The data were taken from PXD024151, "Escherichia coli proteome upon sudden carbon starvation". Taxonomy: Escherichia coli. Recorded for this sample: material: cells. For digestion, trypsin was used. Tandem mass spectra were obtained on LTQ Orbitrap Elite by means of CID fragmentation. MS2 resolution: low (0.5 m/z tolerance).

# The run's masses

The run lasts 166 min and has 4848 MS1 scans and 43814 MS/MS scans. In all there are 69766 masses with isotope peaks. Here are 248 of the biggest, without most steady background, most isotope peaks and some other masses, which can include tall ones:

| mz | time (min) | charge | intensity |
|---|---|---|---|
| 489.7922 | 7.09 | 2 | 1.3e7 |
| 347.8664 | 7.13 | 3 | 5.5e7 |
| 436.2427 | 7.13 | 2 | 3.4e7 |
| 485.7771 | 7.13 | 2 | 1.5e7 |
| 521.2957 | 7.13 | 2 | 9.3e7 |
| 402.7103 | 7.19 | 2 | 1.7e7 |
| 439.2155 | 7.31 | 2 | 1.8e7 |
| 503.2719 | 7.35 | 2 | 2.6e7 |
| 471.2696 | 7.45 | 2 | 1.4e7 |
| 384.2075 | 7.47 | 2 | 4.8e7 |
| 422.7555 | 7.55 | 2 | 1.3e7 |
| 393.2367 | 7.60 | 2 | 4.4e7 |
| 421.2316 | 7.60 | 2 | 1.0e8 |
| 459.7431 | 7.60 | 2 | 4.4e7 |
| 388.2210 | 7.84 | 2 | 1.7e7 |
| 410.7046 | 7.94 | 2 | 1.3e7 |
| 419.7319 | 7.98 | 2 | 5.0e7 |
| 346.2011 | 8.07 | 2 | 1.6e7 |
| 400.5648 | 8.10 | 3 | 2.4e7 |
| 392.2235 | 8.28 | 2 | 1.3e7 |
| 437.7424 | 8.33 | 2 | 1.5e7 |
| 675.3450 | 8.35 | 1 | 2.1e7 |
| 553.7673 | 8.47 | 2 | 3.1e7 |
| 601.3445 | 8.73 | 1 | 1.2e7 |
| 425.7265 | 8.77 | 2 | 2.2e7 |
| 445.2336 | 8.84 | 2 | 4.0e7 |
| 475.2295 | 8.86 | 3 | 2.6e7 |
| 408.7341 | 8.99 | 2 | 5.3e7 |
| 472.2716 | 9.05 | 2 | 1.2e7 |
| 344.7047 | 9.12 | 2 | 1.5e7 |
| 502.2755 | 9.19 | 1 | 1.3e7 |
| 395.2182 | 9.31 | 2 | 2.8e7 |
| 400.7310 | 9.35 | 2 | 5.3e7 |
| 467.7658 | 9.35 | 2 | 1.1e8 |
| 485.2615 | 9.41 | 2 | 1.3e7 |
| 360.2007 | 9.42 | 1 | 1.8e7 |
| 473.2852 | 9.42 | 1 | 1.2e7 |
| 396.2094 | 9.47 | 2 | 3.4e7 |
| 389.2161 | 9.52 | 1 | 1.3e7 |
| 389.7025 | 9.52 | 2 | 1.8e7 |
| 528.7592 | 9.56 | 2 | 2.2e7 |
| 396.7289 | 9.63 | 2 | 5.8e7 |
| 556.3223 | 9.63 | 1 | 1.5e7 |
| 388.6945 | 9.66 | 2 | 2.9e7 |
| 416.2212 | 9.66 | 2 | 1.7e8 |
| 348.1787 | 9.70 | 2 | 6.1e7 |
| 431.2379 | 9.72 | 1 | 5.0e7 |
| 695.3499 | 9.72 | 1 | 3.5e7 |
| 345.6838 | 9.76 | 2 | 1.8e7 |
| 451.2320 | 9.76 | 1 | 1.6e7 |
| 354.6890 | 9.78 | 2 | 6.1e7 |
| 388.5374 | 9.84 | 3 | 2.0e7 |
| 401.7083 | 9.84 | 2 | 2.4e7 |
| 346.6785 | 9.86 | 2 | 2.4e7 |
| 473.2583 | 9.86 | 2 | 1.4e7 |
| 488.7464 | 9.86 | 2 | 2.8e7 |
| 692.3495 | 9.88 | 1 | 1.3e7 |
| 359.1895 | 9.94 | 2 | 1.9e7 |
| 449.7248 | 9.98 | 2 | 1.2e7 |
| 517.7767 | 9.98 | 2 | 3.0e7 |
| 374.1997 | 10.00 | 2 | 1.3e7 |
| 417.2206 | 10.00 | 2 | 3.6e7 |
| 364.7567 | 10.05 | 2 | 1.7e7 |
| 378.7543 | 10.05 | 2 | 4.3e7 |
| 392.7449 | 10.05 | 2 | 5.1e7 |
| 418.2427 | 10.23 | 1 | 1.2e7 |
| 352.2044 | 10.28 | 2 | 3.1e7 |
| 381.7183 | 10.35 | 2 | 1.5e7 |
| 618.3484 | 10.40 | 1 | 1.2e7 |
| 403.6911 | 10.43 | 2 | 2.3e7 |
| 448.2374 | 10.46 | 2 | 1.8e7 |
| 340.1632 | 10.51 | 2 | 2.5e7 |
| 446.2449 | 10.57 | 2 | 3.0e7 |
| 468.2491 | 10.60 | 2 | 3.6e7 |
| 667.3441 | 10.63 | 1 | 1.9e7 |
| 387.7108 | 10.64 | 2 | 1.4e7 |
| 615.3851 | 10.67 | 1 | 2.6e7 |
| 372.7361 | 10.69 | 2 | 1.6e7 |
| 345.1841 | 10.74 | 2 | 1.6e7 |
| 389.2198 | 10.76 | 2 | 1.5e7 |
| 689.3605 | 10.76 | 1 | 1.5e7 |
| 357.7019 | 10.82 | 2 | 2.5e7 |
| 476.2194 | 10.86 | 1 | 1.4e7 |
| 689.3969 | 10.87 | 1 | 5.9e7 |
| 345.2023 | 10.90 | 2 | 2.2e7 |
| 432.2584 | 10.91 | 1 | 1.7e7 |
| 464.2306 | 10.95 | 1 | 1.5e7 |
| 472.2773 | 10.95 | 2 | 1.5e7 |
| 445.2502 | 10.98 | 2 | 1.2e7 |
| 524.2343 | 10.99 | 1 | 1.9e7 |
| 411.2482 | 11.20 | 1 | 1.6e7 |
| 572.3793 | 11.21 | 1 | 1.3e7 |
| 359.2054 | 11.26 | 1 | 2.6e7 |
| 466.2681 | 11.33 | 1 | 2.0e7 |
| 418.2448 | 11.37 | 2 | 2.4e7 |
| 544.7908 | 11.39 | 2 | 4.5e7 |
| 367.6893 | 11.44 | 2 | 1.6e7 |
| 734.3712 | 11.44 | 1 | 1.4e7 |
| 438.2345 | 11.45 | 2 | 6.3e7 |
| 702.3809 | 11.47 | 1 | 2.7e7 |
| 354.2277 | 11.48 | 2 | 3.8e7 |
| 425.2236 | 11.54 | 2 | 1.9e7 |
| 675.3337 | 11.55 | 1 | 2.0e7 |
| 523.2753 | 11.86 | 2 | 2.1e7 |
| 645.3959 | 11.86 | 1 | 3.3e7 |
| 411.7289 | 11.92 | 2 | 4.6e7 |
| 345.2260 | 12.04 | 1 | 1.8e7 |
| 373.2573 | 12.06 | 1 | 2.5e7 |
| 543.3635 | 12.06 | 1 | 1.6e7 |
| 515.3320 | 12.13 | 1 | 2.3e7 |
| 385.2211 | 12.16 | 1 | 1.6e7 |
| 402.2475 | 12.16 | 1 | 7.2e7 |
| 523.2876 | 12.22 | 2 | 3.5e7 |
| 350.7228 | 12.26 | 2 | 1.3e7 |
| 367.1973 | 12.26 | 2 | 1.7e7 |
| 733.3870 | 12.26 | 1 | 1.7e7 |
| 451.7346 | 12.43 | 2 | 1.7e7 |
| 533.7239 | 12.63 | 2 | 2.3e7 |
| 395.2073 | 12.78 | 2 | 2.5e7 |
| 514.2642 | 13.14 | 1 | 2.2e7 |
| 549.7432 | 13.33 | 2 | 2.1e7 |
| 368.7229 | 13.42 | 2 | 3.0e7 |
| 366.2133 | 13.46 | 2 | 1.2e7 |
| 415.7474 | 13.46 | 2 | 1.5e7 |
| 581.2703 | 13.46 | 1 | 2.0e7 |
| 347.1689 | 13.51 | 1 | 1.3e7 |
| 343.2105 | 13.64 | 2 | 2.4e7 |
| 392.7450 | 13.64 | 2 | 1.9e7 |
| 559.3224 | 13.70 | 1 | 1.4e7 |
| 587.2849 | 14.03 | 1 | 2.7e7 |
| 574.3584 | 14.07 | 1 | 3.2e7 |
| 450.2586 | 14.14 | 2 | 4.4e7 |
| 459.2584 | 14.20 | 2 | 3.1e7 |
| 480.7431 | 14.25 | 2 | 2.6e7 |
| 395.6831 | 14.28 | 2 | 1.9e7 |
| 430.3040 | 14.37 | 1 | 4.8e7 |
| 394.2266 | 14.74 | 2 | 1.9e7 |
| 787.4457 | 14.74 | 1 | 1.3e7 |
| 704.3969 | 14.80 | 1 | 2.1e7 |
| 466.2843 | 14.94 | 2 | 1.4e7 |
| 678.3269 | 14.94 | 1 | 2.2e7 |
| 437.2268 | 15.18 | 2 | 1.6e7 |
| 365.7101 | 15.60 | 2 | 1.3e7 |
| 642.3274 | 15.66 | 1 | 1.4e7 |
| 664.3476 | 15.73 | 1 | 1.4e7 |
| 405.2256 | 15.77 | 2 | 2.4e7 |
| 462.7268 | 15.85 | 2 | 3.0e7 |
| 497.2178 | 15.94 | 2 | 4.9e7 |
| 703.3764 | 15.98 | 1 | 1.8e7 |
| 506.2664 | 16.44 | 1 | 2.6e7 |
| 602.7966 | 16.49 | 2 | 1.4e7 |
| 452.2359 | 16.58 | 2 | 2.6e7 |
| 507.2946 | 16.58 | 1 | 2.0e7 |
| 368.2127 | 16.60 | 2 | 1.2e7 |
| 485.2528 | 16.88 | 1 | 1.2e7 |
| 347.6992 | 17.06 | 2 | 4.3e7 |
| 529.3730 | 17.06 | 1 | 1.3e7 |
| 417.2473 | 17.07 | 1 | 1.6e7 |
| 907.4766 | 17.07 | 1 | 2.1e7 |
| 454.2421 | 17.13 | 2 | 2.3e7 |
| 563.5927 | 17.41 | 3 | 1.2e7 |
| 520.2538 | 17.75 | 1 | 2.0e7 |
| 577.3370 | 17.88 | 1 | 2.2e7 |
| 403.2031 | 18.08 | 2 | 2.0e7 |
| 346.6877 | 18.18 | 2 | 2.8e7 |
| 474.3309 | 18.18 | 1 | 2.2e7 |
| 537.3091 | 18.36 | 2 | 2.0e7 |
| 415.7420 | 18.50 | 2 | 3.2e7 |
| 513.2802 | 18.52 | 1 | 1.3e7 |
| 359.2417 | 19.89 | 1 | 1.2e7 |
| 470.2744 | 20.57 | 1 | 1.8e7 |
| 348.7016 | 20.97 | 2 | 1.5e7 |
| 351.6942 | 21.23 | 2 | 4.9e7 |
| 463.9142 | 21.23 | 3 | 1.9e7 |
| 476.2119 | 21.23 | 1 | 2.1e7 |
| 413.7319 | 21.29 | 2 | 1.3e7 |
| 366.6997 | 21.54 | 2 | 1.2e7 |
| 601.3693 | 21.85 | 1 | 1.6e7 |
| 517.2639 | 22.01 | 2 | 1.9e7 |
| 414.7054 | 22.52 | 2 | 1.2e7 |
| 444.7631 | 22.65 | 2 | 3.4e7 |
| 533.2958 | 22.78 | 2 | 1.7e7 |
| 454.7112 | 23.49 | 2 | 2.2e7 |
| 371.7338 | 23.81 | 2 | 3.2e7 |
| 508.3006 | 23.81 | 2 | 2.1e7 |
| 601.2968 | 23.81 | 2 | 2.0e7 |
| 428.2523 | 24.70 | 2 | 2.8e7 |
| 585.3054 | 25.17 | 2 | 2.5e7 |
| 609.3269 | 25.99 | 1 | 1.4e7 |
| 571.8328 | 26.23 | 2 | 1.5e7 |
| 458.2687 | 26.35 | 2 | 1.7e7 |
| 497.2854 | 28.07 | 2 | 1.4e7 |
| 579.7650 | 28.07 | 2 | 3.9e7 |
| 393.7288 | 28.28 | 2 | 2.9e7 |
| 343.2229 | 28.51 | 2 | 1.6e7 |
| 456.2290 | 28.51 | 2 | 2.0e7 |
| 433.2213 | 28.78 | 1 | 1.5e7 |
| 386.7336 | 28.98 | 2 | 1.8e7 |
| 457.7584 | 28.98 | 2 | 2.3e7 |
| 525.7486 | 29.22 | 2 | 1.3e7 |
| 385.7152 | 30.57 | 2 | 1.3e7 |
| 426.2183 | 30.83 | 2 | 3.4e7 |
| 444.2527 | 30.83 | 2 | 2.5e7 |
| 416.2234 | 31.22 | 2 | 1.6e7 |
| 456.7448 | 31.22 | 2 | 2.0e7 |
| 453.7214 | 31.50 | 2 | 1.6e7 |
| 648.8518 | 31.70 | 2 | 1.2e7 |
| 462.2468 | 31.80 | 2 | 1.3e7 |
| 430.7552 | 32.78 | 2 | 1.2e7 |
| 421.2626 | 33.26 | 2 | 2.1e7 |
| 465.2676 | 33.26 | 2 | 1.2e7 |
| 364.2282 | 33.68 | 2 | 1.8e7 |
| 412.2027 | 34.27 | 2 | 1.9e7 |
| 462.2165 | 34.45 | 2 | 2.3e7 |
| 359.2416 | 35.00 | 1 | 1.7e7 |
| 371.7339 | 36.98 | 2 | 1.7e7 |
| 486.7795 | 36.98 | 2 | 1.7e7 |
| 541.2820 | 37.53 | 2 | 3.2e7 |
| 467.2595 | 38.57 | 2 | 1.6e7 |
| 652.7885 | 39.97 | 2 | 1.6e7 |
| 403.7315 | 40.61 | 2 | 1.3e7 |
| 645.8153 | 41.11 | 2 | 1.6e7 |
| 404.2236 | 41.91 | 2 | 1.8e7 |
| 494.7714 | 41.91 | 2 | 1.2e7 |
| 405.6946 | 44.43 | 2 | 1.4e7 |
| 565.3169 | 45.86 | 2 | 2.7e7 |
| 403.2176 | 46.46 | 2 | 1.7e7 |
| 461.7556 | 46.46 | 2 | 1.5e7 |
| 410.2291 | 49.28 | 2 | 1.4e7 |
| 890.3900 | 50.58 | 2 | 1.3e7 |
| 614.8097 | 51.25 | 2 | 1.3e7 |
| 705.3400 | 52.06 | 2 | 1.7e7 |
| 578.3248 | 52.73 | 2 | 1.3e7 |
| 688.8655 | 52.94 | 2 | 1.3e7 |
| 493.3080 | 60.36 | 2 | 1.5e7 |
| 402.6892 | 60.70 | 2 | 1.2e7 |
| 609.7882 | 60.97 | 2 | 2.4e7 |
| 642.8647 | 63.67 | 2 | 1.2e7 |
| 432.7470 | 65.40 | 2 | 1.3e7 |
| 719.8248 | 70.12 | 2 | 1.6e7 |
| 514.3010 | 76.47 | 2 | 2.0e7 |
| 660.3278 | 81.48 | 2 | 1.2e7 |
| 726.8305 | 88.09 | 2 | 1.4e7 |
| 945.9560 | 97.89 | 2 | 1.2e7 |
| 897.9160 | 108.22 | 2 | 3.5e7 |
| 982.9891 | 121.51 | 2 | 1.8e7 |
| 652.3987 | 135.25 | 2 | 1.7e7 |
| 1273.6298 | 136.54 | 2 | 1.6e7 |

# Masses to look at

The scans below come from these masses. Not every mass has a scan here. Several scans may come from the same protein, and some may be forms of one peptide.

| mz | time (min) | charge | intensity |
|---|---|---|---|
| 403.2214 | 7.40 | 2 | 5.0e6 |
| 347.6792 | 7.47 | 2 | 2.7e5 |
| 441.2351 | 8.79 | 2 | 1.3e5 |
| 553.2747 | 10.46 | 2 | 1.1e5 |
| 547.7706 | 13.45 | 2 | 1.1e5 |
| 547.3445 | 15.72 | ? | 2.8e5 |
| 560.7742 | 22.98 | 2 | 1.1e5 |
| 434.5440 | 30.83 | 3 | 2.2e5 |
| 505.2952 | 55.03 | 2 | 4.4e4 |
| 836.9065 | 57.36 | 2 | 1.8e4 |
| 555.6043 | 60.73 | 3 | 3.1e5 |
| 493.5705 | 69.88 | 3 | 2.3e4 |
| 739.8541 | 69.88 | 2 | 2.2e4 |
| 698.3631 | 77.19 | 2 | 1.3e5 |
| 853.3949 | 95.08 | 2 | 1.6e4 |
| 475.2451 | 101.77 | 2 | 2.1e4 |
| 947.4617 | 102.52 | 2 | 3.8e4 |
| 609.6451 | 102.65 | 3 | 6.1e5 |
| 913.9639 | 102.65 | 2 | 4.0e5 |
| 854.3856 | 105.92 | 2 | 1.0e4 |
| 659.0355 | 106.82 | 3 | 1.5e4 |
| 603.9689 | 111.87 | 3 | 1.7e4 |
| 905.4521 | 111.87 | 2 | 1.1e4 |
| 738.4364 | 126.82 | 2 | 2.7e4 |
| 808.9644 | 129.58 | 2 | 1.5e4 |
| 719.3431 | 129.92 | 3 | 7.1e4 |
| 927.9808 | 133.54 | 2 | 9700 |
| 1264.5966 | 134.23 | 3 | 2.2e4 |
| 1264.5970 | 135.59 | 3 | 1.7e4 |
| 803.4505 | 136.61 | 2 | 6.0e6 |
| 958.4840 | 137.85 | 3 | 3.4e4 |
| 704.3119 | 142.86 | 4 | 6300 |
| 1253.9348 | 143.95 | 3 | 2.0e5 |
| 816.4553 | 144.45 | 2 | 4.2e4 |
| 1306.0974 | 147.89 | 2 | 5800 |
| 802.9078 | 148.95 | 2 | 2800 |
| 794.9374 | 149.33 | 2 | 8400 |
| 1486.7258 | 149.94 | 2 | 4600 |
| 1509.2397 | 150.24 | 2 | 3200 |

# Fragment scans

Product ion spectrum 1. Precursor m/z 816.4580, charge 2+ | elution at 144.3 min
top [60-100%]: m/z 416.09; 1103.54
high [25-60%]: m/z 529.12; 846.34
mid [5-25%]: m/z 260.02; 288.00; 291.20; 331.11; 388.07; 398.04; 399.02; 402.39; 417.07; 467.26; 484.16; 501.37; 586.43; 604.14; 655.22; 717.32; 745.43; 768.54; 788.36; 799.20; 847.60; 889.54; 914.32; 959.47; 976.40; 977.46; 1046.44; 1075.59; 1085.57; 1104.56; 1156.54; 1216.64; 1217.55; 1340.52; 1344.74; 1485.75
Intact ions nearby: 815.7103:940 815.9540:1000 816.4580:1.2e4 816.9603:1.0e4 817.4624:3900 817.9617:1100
Candidates, best first: {"(+26.02)-FNQIGSLTETLAAIK": 0.85, "something else": 0.15}
Protein: Enolase (eno, P0A6Q1)
Peaks accounted for:
ion	m/z
b2+	288.00
y3+	331.11
a3+	388.07
b3-H2O+	398.04
b3-NH3+	399.02
y4+	402.39
b3+	416.09
b3+ isotope	417.07
a4+	501.37
b4+	529.12
b5+	586.43
b6-H2O+	655.22
y7+	745.43
y8+	846.34
y9+	959.47
y10+	1046.44
y11-H2O+	1085.57
y11+	1103.54
y11+ isotope	1104.56
y12+	1216.64
y12+ isotope	1217.55
y13+	1344.74
b14+	1485.75

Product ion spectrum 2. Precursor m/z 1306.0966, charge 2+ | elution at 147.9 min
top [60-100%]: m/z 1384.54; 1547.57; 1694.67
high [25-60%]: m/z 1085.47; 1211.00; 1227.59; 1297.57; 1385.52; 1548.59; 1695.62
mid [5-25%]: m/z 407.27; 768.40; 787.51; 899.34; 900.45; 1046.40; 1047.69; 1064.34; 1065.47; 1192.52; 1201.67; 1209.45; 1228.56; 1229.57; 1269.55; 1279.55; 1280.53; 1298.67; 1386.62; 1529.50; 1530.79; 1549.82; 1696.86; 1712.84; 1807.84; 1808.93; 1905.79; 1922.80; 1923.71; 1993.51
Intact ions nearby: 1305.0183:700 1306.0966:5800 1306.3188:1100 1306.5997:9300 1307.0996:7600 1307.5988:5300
Candidates, best first: {"VGNLFSADLFYSPDGEMFDVMEK": 0.99}
Protein: Purine nucleoside phosphorylase DeoD-type (deoD, P0ABP9)
Peaks accounted for:
ion	m/z
y3+	407.27
y6+	768.40
b8-NH3+	787.51
y7+	899.34
b10-H2O+	1046.40
b10+	1064.34
b10+ isotope	1065.47
y9+	1085.47
b11-H2O+	1209.45
b11+	1227.59
b11+ isotope	1228.56
y11-H2O+	1279.55
y11+	1297.57
y11+ isotope	1298.67
y12+	1384.54
y12+ isotope	1385.52
y13+	1547.57
y13+ isotope	1548.59
y14+	1694.67
y14+ isotope	1695.62
b16+	1712.84
y15+	1807.84
y15+ isotope	1808.93
y16-NH3+	1905.79
y16+	1922.80
y16+ isotope	1923.71

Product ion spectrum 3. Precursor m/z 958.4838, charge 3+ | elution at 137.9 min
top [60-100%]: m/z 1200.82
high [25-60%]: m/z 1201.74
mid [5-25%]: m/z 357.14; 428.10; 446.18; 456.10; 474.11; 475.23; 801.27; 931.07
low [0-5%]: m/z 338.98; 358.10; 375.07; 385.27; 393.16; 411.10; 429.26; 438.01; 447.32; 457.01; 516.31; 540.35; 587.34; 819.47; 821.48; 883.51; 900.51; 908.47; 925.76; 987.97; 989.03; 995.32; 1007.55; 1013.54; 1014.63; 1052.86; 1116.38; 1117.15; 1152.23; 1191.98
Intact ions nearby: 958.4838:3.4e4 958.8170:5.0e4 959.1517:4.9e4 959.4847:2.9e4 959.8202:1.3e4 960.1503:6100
Candidates, best first: {"SATDVPAEELPDSEMFLLGRPMLQAR": 0.90}
Protein: ECA polysaccharide chain length modulation protein (wzzE, P0AG01)
Peaks accounted for:
ion	m/z
b4+	375.07
a5+	446.18
b5-H2O+	456.10
b5-H2O+ isotope	457.01
b5+	474.11
b5+ isotope	475.23
b9+	900.51
y16++	931.07
b10+	1013.54
b10+ isotope	1014.63
y20++	1152.23
y21++	1200.82

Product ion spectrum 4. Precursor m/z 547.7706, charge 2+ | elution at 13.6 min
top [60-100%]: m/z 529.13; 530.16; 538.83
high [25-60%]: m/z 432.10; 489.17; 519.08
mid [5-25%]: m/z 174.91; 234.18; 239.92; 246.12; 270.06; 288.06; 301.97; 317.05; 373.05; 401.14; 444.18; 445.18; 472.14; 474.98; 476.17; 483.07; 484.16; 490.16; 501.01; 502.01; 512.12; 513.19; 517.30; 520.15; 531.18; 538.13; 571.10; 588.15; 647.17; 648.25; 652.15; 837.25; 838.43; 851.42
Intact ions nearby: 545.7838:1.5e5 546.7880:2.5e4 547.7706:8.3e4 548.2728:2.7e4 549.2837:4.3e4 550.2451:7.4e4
Candidates, best first: {"EKGQYPMNK": 0.99}
Protein: 2',3'-cyclic-nucleotide 2'-phosphodiesterase/3'-nucleotidase (cpdB, P08331)
Peaks accounted for:
ion	m/z
b2-H2O+	239.92
y4-NH3+	472.14
y8++	483.07
y4+	489.17
y4+ isotope	490.16
prec-H2O++	538.83
b5-H2O+	588.15
y5+	652.15
y7+	837.25
y7+ isotope	838.43

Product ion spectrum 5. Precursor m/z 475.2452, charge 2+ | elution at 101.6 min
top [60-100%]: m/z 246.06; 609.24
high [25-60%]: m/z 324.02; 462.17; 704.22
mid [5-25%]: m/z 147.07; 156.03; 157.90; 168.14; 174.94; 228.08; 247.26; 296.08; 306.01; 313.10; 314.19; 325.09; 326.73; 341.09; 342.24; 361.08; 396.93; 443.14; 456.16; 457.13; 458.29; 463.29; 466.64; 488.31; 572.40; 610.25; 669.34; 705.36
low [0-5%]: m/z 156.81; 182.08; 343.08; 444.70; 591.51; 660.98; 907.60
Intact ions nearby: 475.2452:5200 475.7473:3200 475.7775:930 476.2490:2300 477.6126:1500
Candidates, best first: {"(+26.02)-QWFTDVK": 0.90}
Protein: Large ribosomal subunit protein bL21 (rplU, P0AG49)
Peaks accounted for:
ion	m/z
y1+	147.07
y2-H2O+	228.08
y2+	246.06
a2+	313.10
b2-NH3+	324.02
b2+	341.09
y3+	361.08
y4+	462.17
y4+ isotope	463.29
y5+	609.24
y5+ isotope	610.25
b5+	704.22
b5+ isotope	705.36

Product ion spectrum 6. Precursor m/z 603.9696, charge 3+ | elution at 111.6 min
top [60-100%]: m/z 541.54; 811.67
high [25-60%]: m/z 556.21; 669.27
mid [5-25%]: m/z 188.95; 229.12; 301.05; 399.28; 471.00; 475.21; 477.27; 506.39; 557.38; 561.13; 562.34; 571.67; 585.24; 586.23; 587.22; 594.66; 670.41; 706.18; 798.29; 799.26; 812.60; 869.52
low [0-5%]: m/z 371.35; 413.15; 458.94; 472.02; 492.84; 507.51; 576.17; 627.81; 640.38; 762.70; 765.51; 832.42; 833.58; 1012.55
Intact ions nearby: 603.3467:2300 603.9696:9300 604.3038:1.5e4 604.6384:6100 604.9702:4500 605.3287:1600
Candidates, best first: {"GMPLYEHIAELN(-17.03)GTPGK": 0.90}
Protein: Enolase (eno, P0A6Q1)
Peaks accounted for:
ion	m/z
b2+	188.95
y3+	301.05
b4+	399.28
y15+++	541.54
y6+	556.21
y6+ isotope	557.38
b5+ or b10-H2O++	562.34
b10++	571.67
y16+++	585.24
b11++	627.81
y7+	669.27
y7+ isotope	670.41
y13++	706.18
y14++	762.70
y8+	798.29
y8+ isotope	799.26
y15++	811.67
b16++	832.42
y9+	869.52
b9+	1012.55

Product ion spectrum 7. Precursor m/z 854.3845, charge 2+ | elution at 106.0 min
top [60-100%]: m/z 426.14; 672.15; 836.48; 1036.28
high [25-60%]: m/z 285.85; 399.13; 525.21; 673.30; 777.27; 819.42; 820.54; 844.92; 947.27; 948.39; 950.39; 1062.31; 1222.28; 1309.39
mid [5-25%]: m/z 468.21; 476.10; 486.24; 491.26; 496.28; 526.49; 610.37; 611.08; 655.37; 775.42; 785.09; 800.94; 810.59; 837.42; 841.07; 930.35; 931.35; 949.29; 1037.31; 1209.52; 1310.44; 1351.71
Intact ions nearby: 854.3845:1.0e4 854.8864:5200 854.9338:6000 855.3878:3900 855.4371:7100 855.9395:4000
Candidates, best first: {"(+27.99)-DAALSC(+57.02)DQFFVNHR": 0.85, "something else": 0.15}
Protein: Small ribosomal subunit protein uS2 (rpsB, P0A7V2)
Peaks accounted for:
ion	m/z
b3+	285.85
b4+	399.13
y3+	426.14
b5-H2O+	468.21
b5+	486.24
y4+	525.21
y10++	655.37
y5+	672.15
y5+ isotope	673.30
y6+	819.42
y6+ isotope	820.54
y7-NH3+	930.35
y7+	947.27
y7+ isotope	948.39
b9+	1036.28
b9+ isotope	1037.31
y8+	1062.31
y9+	1222.28
y10+	1309.39
y10+ isotope	1310.44

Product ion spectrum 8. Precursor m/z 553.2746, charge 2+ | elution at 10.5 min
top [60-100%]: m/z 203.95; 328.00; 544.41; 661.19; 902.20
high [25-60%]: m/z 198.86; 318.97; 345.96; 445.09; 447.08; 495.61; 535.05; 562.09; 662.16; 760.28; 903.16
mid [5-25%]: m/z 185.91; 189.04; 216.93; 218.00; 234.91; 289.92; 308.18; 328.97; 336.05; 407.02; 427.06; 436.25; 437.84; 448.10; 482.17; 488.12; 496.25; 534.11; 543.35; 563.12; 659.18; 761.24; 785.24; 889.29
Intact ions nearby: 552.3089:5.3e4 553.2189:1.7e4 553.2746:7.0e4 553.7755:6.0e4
Candidates, best first: {"DTEVVDKDGK": 0.99}
Protein: 2',3'-cyclic-nucleotide 2'-phosphodiesterase/3'-nucleotidase (cpdB, P08331)
Peaks accounted for:
ion	m/z
y2-H2O+	185.91
a2+	189.04
b2-H2O+	198.86
y2+	203.95
b2+	216.93
y3+	318.97
b3-H2O+	328.00
b3+	345.96
b4-H2O+	427.06
y8-H2O++	436.25
b4+ or y8++	445.09
y4+	447.08
y4+ isotope	448.10
y9++	495.61
prec-H2O++	544.41
y5+	562.09
y5+ isotope	563.12
b6+	659.18
y6+	661.19
y6+ isotope	662.16
y7+	760.28
y7+ isotope	761.24
y8+	889.29
b8+	902.20
b8+ isotope	903.16

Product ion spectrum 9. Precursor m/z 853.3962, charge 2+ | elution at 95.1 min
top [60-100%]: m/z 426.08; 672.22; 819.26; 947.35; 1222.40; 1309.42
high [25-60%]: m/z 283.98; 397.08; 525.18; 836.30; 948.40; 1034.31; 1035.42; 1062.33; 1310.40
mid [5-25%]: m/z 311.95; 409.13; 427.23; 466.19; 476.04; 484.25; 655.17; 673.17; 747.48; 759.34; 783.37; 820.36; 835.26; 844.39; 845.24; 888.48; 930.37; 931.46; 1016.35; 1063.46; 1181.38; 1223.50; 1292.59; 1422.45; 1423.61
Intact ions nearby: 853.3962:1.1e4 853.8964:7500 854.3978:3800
Relative to scan 7, this peptide measures about 1.98 Da lighter. Recurring here: that scan's y3+, y4+, y5+, y6+, y7+, y8+, y9+ and y10+.
Candidates, best first: {"(+26.02)-DAALSC(+57.02)DQFFVNHR": 0.90}
Protein: Small ribosomal subunit protein uS2 (rpsB, P0A7V2)
Peaks accounted for:
ion	m/z
b3+	283.98
y2+	311.95
b4+	397.08
y3-NH3+	409.13
y3+	426.08
y3+ isotope	427.23
b5-H2O+	466.19
b5+	484.25
y4+	525.18
y5-NH3+ or y10++	655.17
y5+	672.22
y5+ isotope	673.17
y12++	747.48
y6+	819.26
y6+ isotope	820.36
prec-H2O++	844.39
prec-NH3++	845.24
y7-NH3+	930.37
y7-NH3+ isotope	931.46
y7+	947.35
y7+ isotope	948.40
b9-H2O+	1016.35
b9+	1034.31
b9+ isotope	1035.42
y8+	1062.33
y8+ isotope	1063.46
b10+	1181.38
y9+	1222.40
y9+ isotope	1223.50
y10+	1309.42
y10+ isotope	1310.40
y11+	1422.45
y11+ isotope	1423.61

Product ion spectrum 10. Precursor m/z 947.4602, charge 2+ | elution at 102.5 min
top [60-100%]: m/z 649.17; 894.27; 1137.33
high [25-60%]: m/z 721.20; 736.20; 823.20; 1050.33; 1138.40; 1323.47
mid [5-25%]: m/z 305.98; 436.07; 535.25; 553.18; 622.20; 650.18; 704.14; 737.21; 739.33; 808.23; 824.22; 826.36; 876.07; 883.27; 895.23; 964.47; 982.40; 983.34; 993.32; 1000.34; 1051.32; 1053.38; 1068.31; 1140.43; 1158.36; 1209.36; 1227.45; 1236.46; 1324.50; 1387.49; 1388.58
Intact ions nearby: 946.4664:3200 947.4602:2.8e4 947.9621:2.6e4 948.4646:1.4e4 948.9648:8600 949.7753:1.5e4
Candidates, best first: {"EAIGTVSVSGVASSPMDMR": 0.99}
Protein: Uncharacterized protein YhcN (yhcN, P64614)
Peaks accounted for:
ion	m/z
y2+	305.98
b6-H2O+	553.18
y5+	649.17
y5+ isotope	650.18
y6+	736.20
y6+ isotope	737.21
b8-H2O+	739.33
y7+	823.20
y7+ isotope	824.22
b9-H2O+	826.36
b10-H2O+ or y18++	883.27
y8+	894.27
y8+ isotope	895.23
b11-H2O+	982.40
b11-H2O+ isotope	983.34
y9+	993.32
b11+	1000.34
y10+	1050.33
y10+ isotope	1051.32
b12-H2O+	1053.38
y11+	1137.33
y11+ isotope	1138.40
b13-H2O+	1140.43
b13+	1158.36
b14-H2O+	1227.45
y12+	1236.46
y13+	1323.47
y13+ isotope	1324.50

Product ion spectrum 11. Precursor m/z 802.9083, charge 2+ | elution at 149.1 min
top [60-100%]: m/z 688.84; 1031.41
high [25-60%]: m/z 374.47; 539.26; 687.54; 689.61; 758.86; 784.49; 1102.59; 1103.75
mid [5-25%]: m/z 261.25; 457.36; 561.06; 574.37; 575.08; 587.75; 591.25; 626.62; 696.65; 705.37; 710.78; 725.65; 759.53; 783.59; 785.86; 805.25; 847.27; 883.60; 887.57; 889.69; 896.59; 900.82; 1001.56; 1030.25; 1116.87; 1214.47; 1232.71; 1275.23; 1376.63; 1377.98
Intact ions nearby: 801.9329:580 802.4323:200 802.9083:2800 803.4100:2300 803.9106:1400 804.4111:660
Candidates, best first: {"(+27.99)-TVPMFNEALAELNK": 0.90}
Protein: Small ribosomal subunit protein uS2 (rpsB, P0A7V2)
Peaks accounted for:
ion	m/z
y2+	261.25
y3+	374.47
b4+	457.36
y5+	574.37
y10++	575.08
y6+	687.54
y12++	688.84
b7+	847.27
y8+	887.57
y9+	1001.56
b9+	1031.41
b10+	1102.59
y12+	1376.63

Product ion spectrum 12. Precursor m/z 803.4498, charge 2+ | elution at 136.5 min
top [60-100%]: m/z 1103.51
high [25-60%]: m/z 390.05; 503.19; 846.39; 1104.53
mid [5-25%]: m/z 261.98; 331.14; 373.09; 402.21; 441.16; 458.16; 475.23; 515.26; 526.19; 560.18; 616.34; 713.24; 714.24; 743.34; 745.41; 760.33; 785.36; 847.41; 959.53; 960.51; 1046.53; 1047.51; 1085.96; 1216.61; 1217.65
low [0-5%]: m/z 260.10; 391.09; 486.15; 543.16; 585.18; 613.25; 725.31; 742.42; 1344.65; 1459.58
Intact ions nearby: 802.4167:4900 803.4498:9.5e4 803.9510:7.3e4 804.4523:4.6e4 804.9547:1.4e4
Compared with scan 1, the neutral mass is about 26.02 Da lighter. Shared peaks include that scan's y4+, y7+, y8+, y9+, y10+, y11+, y12+ and y13+. Moved by the same mass: scan 1's b2+ to 261.98, b3+ to 390.05, b4+ to 503.19, b5+ to 560.18, b14+ to 1459.58.
Candidates, best first: {"FNQIGSLTETLAAIK": 0.99}
Protein: Enolase (eno, P0A6Q1)
Peaks accounted for:
ion	m/z
y2+	260.10
b2+	261.98
y3+	331.14
b3-NH3+	373.09
b3+	390.05
b3+ isotope	391.09
y4+	402.21
a4+	475.23
b4-NH3+	486.15
b4+	503.19
y5+	515.26
b5-NH3+	543.16
b5+	560.18
y6+	616.34
b7-H2O+	742.42
b7-NH3+	743.34
y7+	745.41
b7+	760.33
y8+	846.39
y8+ isotope	847.41
y9+	959.53
y9+ isotope	960.51
y10+	1046.53
y10+ isotope	1047.51
y11+	1103.51
y11+ isotope	1104.53
y12+	1216.61
y12+ isotope	1217.65
y13+	1344.65
b14+	1459.58

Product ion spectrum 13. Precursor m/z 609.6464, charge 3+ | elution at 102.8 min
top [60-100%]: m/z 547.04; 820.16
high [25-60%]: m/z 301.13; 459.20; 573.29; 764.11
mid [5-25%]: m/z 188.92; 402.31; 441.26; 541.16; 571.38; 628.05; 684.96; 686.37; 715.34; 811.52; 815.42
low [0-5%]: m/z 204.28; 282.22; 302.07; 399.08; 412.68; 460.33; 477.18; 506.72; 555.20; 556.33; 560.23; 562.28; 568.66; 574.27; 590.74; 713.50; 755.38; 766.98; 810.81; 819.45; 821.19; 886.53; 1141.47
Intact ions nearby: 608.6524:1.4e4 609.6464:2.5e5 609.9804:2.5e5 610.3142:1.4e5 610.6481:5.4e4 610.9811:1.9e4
Relative to scan 6, this peptide measures about 17.03 Da heavier. Shared peaks include that scan's b2+, b10++, b11++ and y3+. Shifted by that mass, divided by the ion's charge: that scan's y6+ to 573.29, y7+ to 686.37, y8+ to 815.42, y9+ to 886.53, y15++ to 820.16.
Candidates, best first: {"GMPLYEHIAELNGTPGK": 0.99}
Protein: Enolase (eno, P0A6Q1)
Peaks accounted for:
ion	m/z
b2+	188.92
y3+	301.13
y4+	402.31
y5-H2O+	441.26
y5+	459.20
y5+ isotope	460.33
b9++	506.72
y15-H2O+++	541.16
y15+++	547.04
y6-H2O+	555.20
y6-NH3+	556.33
b5+	562.28
y11++	568.66
b10++	571.38
y6+	573.29
y6+ isotope	574.27
b11++	628.05
b12++	684.96
y7+	686.37
b13++	713.50
y13++	715.34
b14++	764.11
y8+	815.42
y15++	820.16
y9+	886.53
b10+	1141.47

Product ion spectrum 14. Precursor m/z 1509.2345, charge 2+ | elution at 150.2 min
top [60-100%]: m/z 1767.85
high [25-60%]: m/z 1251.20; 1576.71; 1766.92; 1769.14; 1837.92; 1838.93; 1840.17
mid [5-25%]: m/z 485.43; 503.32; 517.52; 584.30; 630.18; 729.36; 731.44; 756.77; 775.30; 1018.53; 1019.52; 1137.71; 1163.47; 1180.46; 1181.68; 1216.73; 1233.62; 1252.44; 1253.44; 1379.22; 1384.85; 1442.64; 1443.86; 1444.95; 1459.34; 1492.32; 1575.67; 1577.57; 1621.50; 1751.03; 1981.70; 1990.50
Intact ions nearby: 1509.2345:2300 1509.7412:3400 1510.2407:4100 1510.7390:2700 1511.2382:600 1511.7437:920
Candidates, best first: {"(+27.99)-GMNTAVGDEGGYAPNLGSNAEALAVIAEAVK": 0.35, "something else": 0.65}
Protein: Enolase (eno, P0A6Q1), if the peptide is right
Peaks accounted for:
ion	m/z
b5+	503.32
b6-H2O+	584.30
y6+	630.18
y7+	729.36
b12-NH3+	1163.47
b12+	1180.46
y15+	1442.64
b16+	1575.67
y18+	1766.92
y19+	1837.92

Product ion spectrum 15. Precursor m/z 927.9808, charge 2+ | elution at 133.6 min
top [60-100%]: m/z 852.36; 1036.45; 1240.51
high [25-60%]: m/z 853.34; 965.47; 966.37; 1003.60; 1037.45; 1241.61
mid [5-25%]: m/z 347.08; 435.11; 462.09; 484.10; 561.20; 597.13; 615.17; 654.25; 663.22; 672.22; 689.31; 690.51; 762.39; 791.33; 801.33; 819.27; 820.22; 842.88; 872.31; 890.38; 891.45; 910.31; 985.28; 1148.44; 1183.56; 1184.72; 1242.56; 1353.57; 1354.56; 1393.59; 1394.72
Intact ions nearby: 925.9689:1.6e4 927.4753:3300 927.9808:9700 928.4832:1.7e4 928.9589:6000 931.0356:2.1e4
Candidates, best first: {"VATDDIGFAIYQVDLSK": 0.99}
Protein: 2',3'-cyclic-nucleotide 2'-phosphodiesterase/3'-nucleotidase (cpdB, P08331)
Peaks accounted for:
ion	m/z
y3+	347.08
y4+	462.09
b5-H2O+	484.10
y5+	561.20
b6-H2O+	597.13
b6+	615.17
b7-H2O+	654.25
b7+	672.22
y6+	689.31
y6+ isotope	690.51
a8+	791.33
b8-H2O+	801.33
b8+	819.27
b8+ isotope	820.22
y15++	842.88
y7+	852.36
y7+ isotope	853.34
b9-H2O+	872.31
b9+	890.38
b9+ isotope	891.45
y8+	965.47
b10+	1003.60
y9+	1036.45
y9+ isotope	1037.45
b11-H2O+	1148.44
y10+	1183.56
y10+ isotope	1184.72
y11+	1240.51
y11+ isotope	1241.61
y12+	1353.57
y12+ isotope	1354.56
b13+	1393.59
b13+ isotope	1394.72

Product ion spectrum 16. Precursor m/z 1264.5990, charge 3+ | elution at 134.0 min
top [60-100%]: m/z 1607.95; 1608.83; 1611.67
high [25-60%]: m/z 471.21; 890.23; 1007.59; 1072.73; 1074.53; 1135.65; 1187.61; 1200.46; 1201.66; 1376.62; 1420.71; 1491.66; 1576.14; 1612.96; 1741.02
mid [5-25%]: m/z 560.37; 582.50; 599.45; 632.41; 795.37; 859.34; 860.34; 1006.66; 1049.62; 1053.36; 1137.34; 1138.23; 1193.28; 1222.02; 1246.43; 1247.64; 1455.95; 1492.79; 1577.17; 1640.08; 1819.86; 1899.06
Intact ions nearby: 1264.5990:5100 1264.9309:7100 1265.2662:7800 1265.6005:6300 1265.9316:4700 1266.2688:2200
Candidates, best first: {"YSMPVPMM(+15.99)NIINGGEHADNNVDIQEFM(+15.99)IQPVGAK": 0.45, "YSMPVPM(+15.99)MNIINGGEHADNNVDIQEFM(+15.99)IQPVGAK": 0.40}
Positional isomers that this scan does not fully resolve.
Protein: Enolase (eno, P0A6Q1)
Peaks accounted for (best match):
ion	m/z
y5+	471.21
y6+	599.45
y11++	632.41
y8+	859.34
y10+	1135.65
y22++	1193.28
y12+	1376.62
y13+	1491.66
y13+ isotope	1492.79
y29++	1607.95

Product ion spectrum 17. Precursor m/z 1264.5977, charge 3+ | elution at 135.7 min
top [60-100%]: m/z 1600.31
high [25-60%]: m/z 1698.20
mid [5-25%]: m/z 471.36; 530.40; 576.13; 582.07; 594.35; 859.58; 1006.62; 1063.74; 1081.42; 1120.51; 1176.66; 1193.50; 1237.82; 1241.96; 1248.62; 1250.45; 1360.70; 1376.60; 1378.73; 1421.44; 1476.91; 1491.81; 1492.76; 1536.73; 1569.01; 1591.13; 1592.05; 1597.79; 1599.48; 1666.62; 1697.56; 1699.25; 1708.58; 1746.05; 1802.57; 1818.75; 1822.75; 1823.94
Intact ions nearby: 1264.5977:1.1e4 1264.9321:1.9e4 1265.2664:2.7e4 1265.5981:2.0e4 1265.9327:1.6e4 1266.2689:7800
Candidates, best first: {"YSM(+15.99)PVPMMNIINGGEHADNNVDIQEFM(+15.99)IQPVGAK": 0.80, "something else": 0.20}
Protein: Enolase (eno, P0A6Q1), if the peptide is right
Peaks accounted for:
ion	m/z
y5+	471.36
b5+	594.35
y8+	859.58
y9+	1006.62
y22++	1193.50
y23++	1250.45
y12+	1376.60
y27-H2O++	1476.91
y13+	1491.81
y31++	1698.20

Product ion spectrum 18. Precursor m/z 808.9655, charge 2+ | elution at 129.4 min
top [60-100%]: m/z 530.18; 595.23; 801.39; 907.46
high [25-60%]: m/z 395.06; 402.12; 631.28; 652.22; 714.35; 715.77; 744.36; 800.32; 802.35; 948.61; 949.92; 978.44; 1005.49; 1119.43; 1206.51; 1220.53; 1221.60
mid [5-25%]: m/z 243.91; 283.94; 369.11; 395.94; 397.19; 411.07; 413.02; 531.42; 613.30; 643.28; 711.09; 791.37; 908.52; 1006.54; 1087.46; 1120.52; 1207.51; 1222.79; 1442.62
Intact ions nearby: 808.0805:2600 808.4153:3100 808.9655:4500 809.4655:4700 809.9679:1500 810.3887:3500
Candidates, best first: {"IGIITNGFSALQQVR": 0.99}
Protein: Pyrimidine 5'-nucleotidase YjjG (yjjG, P0A8Y2)
Peaks accounted for:
ion	m/z
b3+	283.94
a4+	369.11
b4+	397.19
y3+	402.12
y4+	530.18
b6-NH3+	595.23
y5+	643.28
b7-NH3+	652.22
y6+	714.35
prec-H2O++	800.32
y7+	801.39
y7+ isotope	802.35
y8+	948.61
y9+	1005.49
y9+ isotope	1006.54
b11+	1087.46
y10+	1119.43
y10+ isotope	1120.52
y11+	1220.53
y11+ isotope	1221.60
b14+	1442.62

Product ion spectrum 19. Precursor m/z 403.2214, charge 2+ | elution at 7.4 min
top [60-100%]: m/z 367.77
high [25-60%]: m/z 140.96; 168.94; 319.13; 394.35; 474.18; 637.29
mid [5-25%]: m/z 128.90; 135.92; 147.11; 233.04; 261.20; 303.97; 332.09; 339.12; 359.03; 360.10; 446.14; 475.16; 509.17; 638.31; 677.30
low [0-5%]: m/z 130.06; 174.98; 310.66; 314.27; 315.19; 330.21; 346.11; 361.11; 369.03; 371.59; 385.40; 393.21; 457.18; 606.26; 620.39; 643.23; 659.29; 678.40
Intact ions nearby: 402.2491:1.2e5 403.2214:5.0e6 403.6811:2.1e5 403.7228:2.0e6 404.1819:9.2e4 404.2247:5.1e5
Candidates, best first: {"APYNGRK": 0.99}
Protein: Enolase (eno, P0A6Q1)
Peaks accounted for:
ion	m/z
imm Y	135.92
a2+	140.96
y1+	147.11
b2+	168.94
y5++	319.13
b3+	332.09
y3+	360.10
y3+ isotope	361.11
y6++	367.77
prec-H2O++	394.35
b4+	446.14
y4-NH3+	457.18
y4+	474.18
y4+ isotope	475.16
y5+	637.29
y5+ isotope	638.31
b6+	659.29

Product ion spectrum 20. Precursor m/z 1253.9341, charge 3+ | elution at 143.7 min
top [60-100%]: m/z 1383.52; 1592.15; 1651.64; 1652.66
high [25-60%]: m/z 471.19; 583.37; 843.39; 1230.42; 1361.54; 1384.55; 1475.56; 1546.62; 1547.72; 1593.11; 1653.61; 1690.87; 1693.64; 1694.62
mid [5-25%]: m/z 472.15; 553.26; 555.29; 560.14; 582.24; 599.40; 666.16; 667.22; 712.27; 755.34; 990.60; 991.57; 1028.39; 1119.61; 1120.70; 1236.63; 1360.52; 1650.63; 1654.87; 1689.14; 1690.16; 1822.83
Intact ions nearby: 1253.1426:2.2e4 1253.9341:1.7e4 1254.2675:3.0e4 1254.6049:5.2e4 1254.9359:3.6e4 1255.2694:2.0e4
Candidates, best first: {"YSMPVPMMNIINGGEHADNNVDIQEFMIQPVGAK": 0.90}
Protein: Enolase (eno, P0A6Q1)
Peaks accounted for:
ion	m/z
y5+	471.19
y5+ isotope	472.15
b5-H2O+ or y10++	560.14
y6-NH3+	582.24
y6+	599.40
y7+	712.27
y8+	843.39
y9+	990.60
y9+ isotope	991.57
y10+	1119.61
y10+ isotope	1120.70
y11-NH3+	1230.42
y12+	1360.52
y13+	1475.56
y29++	1592.15
y31++	1690.16
b30++	1693.64

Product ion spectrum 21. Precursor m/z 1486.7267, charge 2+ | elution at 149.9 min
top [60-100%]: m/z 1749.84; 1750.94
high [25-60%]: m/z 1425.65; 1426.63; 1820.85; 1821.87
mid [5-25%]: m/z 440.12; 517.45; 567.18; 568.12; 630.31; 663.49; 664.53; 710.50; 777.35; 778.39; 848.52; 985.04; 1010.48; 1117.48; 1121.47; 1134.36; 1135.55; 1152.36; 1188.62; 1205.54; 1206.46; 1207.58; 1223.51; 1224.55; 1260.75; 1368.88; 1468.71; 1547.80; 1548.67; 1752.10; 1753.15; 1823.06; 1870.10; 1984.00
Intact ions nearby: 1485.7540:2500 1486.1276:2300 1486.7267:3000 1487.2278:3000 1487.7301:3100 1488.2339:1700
Candidates, best first: {"GMNTAVGDEGGYAPNLGSN(-17.03)AEALAVIAEAVK": 0.35, "something else": 0.65}
Protein: Enolase (eno, P0A6Q1), if the peptide is right
Peaks accounted for:
ion	m/z
y6+	630.31
b12-H2O+	1134.36
b12-H2O+ isotope	1135.55
b12+	1152.36
b13-H2O+	1205.54
b13+	1223.51
b13+ isotope	1224.55
y15+	1425.65
y15+ isotope	1426.63
y18+	1749.84
y18+ isotope	1750.94
y19+	1820.85
y19+ isotope	1821.87
y20+	1984.00

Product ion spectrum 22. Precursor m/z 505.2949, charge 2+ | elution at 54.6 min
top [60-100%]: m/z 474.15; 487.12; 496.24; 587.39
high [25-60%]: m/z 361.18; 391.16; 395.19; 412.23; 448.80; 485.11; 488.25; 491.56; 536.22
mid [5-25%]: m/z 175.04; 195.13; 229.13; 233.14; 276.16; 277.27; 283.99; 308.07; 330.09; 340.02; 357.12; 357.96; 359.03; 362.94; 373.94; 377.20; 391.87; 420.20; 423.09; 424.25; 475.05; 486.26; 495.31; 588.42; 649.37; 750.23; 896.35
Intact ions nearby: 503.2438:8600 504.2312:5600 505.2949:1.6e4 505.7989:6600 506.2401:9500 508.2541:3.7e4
Candidates, best first: {"IDGHLISVR": 0.99}
Protein: Ribosomal large subunit pseudouridine synthase B (rluB, Q8X4Q8)
Peaks accounted for:
ion	m/z
y1+	175.04
b2+	229.13
y3+	361.18
y6++	362.94
y7++	391.16
b4+	423.09
y8++	448.80
y4+	474.15
y4+ isotope	475.05
prec-H2O++	496.24
b5+	536.22
y5+	587.39
y5+ isotope	588.42
b6+	649.37
y8+	896.35

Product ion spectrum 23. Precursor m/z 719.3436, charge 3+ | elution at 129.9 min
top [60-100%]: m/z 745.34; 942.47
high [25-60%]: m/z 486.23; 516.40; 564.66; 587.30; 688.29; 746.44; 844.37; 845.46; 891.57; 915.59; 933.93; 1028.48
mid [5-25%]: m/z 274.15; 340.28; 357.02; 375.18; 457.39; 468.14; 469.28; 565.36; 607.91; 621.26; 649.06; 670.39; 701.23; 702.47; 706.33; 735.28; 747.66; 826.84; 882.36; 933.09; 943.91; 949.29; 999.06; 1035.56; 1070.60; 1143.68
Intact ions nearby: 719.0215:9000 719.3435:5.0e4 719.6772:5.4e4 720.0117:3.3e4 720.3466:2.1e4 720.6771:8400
Candidates, best first: {"SGETEDATIADLAVGTAAGQIK with a calcium ion in place of two protons (+37.947 Da) (unlocalised)": 0.90}
Protein: Enolase (eno, P0A6Q1)
Peaks accounted for:
ion	m/z
b3+	274.15
b4-H2O+	357.02
b4+	375.18
b5-H2O+	486.23
y5+	516.40
b11++	564.66
y6+	587.30
y13++	607.91
b12++	621.26
y7-H2O+	670.39
y7+	688.29
b15++	735.28
y8+	745.34
y8+ isotope	746.44
y17++	826.84
y9+	844.37
y18++	891.57
y10+	915.59
y19-H2O++	933.09
b20++	949.29
y11+	1028.48
y12+	1143.68

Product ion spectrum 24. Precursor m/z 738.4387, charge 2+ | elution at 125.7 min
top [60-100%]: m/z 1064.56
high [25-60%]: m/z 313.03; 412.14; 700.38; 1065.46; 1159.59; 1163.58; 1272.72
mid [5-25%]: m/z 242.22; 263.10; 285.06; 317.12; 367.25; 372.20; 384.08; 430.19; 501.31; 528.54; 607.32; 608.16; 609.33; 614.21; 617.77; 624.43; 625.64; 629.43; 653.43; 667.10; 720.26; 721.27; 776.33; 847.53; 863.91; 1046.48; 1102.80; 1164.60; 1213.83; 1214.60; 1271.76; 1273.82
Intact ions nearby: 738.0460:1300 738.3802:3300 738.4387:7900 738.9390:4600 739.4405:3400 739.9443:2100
Candidates, best first: {"AVAAVN(-17.03)GPIAQALIGK": 0.70, "something else": 0.30}
Protein: Enolase (eno, P0A6Q1), if the peptide is right
Peaks accounted for:
ion	m/z
b3+	242.22
a4+	285.06
b4+	313.03
y3+	317.12
b5+	412.14
y4+	430.19
y5+	501.31
y13++	617.77
y6+	629.43
y14++	653.43
y7+	700.38
b9+	776.33
b10+	847.53
b12+	1046.48
y11+	1064.56
y11+ isotope	1065.46
b13+	1159.59
y12+	1163.58
y12+ isotope	1164.60
b14+	1272.72
b14+ isotope	1273.82

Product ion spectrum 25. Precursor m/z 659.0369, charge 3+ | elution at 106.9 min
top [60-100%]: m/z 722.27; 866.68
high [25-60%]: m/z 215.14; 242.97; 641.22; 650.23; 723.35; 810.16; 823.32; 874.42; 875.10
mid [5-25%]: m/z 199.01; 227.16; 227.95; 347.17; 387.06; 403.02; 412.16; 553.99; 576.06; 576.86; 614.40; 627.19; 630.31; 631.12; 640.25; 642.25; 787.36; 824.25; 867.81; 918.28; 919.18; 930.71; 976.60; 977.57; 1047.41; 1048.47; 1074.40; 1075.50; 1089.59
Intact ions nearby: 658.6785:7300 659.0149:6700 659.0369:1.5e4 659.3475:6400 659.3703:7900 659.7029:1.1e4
Candidates, best first: not identified

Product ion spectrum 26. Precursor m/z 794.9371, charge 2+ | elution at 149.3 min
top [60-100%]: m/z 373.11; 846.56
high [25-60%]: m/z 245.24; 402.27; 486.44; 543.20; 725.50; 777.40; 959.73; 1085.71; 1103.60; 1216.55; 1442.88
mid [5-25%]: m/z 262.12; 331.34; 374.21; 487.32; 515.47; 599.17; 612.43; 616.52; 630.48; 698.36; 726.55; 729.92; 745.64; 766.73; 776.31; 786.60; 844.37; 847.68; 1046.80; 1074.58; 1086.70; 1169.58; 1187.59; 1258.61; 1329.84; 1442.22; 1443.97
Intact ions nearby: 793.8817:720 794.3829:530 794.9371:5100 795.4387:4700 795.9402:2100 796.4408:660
Candidates, best first: {"FNQ(-17.03)IGSLTETLAAIK": 0.40, "FN(-17.03)QIGSLTETLAAIK": 0.35, "something else": 0.25}
Positional isomers that this scan does not fully resolve.
Protein: Enolase (eno, P0A6Q1), if the peptide is right
Peaks accounted for (best match):
ion	m/z
b2-NH3+	245.24
b2+	262.12
y3+	331.34
b3+	373.11
b3+ isotope	374.21
y4+	402.27
b4+	486.44
b4+ isotope	487.32
y5+	515.47
b5+	543.20
b6-H2O+	612.43
y6+	616.52
b6+	630.48
b7-H2O+	725.50
b7-H2O+ isotope	726.55
y7+	745.64
b8+	844.37
y8+	846.56
y8+ isotope	847.68
y9+	959.73
y10+	1046.80
b10+	1074.58
y11-H2O+	1085.71
y11-H2O+ isotope	1086.70
y11+	1103.60
b11-H2O+	1169.58
b11+	1187.59
y12+	1216.55
b12+	1258.61
b13+	1329.84
b14+	1442.88
b14+ isotope	1443.97

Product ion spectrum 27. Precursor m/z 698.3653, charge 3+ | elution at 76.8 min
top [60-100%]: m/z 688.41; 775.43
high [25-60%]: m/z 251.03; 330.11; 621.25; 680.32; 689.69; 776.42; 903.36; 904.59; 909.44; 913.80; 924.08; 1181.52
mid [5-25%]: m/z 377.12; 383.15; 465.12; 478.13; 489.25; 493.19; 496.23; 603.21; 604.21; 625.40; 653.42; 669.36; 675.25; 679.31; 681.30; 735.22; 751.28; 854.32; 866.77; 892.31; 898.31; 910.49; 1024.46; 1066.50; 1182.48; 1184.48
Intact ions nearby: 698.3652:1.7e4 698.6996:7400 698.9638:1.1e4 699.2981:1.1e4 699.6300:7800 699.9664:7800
Candidates, best first: {"(+26.02)-LKDLETQSQDGTFDKLTK": 0.90}
Protein: Small ribosomal subunit protein uS2 (rpsB, P0A7V2)
Peaks accounted for:
ion	m/z
b2-NH3+	251.03
b3+	383.15
b4-H2O+	478.13
y4+	489.25
b4+	496.23
b11++	621.25
b5+	625.40
y12-H2O++	675.25
y13++	735.22
y6+	751.28
b7+	854.32
b15++	866.77
y8-NH3+	892.31
y8+	909.44
y8+ isotope	910.49
y16++	913.80
y9+	1024.46
b10+	1184.48

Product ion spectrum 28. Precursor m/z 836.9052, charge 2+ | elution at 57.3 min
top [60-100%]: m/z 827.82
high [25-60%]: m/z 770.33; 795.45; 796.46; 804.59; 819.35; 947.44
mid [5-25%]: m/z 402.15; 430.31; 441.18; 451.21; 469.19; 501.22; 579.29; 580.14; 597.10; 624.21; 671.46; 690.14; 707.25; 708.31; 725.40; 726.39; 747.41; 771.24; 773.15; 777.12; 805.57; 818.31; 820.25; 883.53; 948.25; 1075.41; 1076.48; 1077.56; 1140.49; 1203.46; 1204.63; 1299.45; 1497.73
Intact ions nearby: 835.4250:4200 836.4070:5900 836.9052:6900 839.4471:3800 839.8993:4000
Candidates, best first: none found

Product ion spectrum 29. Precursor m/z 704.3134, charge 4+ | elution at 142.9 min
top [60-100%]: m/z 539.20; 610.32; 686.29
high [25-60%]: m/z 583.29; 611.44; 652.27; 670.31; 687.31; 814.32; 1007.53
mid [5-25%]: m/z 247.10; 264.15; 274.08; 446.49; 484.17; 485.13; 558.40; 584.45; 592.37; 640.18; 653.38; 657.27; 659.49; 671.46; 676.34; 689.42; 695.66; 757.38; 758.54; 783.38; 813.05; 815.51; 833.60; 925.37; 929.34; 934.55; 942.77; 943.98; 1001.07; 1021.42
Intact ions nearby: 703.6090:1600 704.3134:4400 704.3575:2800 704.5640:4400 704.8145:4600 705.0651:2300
Candidates, best first: {"QYPIVSIEDGLDESDWDGFAYQTK and a potassium ion in place of a proton (+37.956 Da), position not fixed by the fragments": 0.40, "something else": 0.60}
Protein: Enolase (eno, P0A6Q1), if the peptide is right
Peaks accounted for:
ion	m/z
a2+	264.15
b2-H2O+	274.08
b4-H2O+	484.17
y4+	539.20
y9++	558.40
b5-H2O+	583.29
y5+	610.32
y5+ isotope	611.44
y11++	659.49
b6-H2O+	670.31
b6-H2O+ isotope	671.46
y6+	757.38
y6+ isotope	758.54
b7-H2O+	783.38
y7+	814.32
y7+ isotope	815.51
y8+	929.34
y16++	942.77
b17++	1001.07
y17++	1007.53

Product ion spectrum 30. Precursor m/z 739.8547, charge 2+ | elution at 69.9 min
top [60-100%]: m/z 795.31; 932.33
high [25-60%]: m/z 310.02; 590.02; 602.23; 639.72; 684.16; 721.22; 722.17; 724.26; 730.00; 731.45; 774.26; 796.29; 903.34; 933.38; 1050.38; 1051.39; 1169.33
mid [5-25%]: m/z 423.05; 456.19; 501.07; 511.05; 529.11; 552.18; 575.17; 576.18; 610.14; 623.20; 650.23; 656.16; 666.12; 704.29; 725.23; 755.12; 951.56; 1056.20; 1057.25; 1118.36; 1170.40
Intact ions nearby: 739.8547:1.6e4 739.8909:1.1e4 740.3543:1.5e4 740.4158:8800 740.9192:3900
Candidates, best first: {"SGDTWHATAELYK": 0.99}
Protein: Uncharacterized protein YhcN (yhcN, P64614)
Peaks accounted for:
ion	m/z
y2+	310.02
y3+	423.05
b5-H2O+	529.11
y4+	552.18
y10++	610.14
y5+	623.20
a6+	656.16
b6-H2O+	666.12
b6+	684.16
y6+	724.26
y6+ isotope	725.23
b7+	755.12
y7+	795.31
y7+ isotope	796.29
y8+	932.33
y8+ isotope	933.38
b10+	1056.20
b10+ isotope	1057.25
y9+	1118.36
b11+	1169.33
b11+ isotope	1170.40

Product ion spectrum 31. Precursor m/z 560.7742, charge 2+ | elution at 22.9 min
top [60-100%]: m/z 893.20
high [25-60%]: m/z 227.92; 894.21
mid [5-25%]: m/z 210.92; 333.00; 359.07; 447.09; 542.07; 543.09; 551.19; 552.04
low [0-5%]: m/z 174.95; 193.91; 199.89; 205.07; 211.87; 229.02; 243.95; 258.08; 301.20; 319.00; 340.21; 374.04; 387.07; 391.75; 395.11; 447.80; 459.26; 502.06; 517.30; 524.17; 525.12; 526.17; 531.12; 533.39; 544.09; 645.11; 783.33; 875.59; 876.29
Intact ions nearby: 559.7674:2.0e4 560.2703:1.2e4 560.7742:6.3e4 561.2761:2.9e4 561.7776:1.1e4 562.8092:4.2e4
Candidates, best first: {"VQPNGTEGYR": 0.98}
Protein: Ribosomal RNA dihydrouridine synthase (rdsA, P37631)
Peaks accounted for:
ion	m/z
y1+	174.95
b2-NH3+	210.92
b2+	227.92
y3+	395.11
y8++	447.09
y4+	524.17
y8+	893.20
y8+ isotope	894.21

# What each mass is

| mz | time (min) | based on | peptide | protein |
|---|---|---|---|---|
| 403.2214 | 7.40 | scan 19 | APYNGRK | eno |
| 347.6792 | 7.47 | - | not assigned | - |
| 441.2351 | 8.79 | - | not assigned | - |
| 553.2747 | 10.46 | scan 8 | DTEVVDKDGK | cpdB |
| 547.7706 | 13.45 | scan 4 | EKGQYPMNK | cpdB |
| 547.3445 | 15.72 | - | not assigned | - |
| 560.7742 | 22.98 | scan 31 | VQPNGTEGYR | rdsA |
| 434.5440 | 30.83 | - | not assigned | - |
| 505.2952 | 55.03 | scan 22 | IDGHLISVR | rluB |
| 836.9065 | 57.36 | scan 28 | not assigned | - |
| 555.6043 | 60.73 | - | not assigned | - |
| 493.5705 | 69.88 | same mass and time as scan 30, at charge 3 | SGDTWHATAELYK | yhcN |
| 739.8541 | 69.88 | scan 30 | SGDTWHATAELYK | yhcN |
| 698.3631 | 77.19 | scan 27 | (+26.02)-LKDLETQSQDGTFDKLTK | rpsB |
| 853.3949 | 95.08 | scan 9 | (+26.02)-DAALSC(+57.02)DQFFVNHR | rpsB |
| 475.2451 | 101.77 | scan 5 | (+26.02)-QWFTDVK | rplU |
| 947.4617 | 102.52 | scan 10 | EAIGTVSVSGVASSPMDMR | yhcN |
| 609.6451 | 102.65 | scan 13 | GMPLYEHIAELNGTPGK | eno |
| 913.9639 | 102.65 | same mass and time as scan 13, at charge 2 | GMPLYEHIAELNGTPGK | eno |
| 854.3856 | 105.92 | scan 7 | (+27.99)-DAALSC(+57.02)DQFFVNHR | rpsB |
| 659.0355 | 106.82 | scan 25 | not assigned | - |
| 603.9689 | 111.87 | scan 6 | GMPLYEHIAELN(-17.03)GTPGK | eno |
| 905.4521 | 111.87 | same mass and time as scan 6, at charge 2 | GMPLYEHIAELN(-17.03)GTPGK | eno |
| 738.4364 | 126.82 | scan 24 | AVAAVN(-17.03)GPIAQALIGK (uncertain) | eno, if the peptide is right |
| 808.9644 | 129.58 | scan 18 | IGIITNGFSALQQVR | yjjG |
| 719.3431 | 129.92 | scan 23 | SGETEDATIADLAVGTAAGQIK plus a calcium ion in place of two protons (+37.947 Da), site not determined | eno |
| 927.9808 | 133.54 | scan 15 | VATDDIGFAIYQVDLSK | cpdB |
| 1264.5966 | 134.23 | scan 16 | YSMPVPMM(+15.99)NIINGGEHADNNVDIQEFM(+15.99)IQPVGAK (site uncertain) | eno |
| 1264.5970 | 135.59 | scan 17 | YSM(+15.99)PVPMMNIINGGEHADNNVDIQEFM(+15.99)IQPVGAK (uncertain) | eno, if the peptide is right |
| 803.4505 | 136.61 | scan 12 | FNQIGSLTETLAAIK | eno |
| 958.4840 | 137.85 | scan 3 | SATDVPAEELPDSEMFLLGRPMLQAR | wzzE |
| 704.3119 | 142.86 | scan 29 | QYPIVSIEDGLDESDWDGFAYQTK with a potassium ion in place of a proton (+37.956 Da); the site is not settled (only a guess) | eno, if the peptide is right |
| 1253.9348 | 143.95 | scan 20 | YSMPVPMMNIINGGEHADNNVDIQEFMIQPVGAK | eno |
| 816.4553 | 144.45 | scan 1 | (+26.02)-FNQIGSLTETLAAIK | eno |
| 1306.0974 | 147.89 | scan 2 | VGNLFSADLFYSPDGEMFDVMEK | deoD |
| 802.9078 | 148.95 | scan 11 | (+27.99)-TVPMFNEALAELNK | rpsB |
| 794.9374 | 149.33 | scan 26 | FNQ(-17.03)IGSLTETLAAIK (only a guess) | eno, if the peptide is right |
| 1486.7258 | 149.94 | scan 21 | GMNTAVGDEGGYAPNLGSN(-17.03)AEALAVIAEAVK (only a guess) | eno, if the peptide is right |
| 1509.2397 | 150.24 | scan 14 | (+27.99)-GMNTAVGDEGGYAPNLGSNAEALAVIAEAVK (only a guess) | eno, if the peptide is right |

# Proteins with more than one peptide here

- Scans 1, 6, 12, 13, 16, 19, 20 and 23: 5 peptides of Enolase (eno, P0A6Q1). These scans cover residues 127-177, 343-357, 372-393 and 420-426 of its 432 residues. Scans 14, 17, 21, 24, 26 and 29 may belong here too.
- Scans 4, 8 and 15: 3 peptides of 2',3'-cyclic-nucleotide 2'-phosphodiesterase/3'-nucleotidase (cpdB, P08331). These scans cover residues 159-168 and 622-647 of its 647 residues.
- Scans 7, 9, 11 and 27: 3 peptides of Small ribosomal subunit protein uS2 (rpsB, P0A7V2). These scans cover residues 46-59, 82-95 and 114-131 of its 241 residues.
- Scans 10 and 30: 2 peptides of Uncharacterized protein YhcN (yhcN, P64614). These scans cover residues 35-53 and 75-87 of its 87 residues.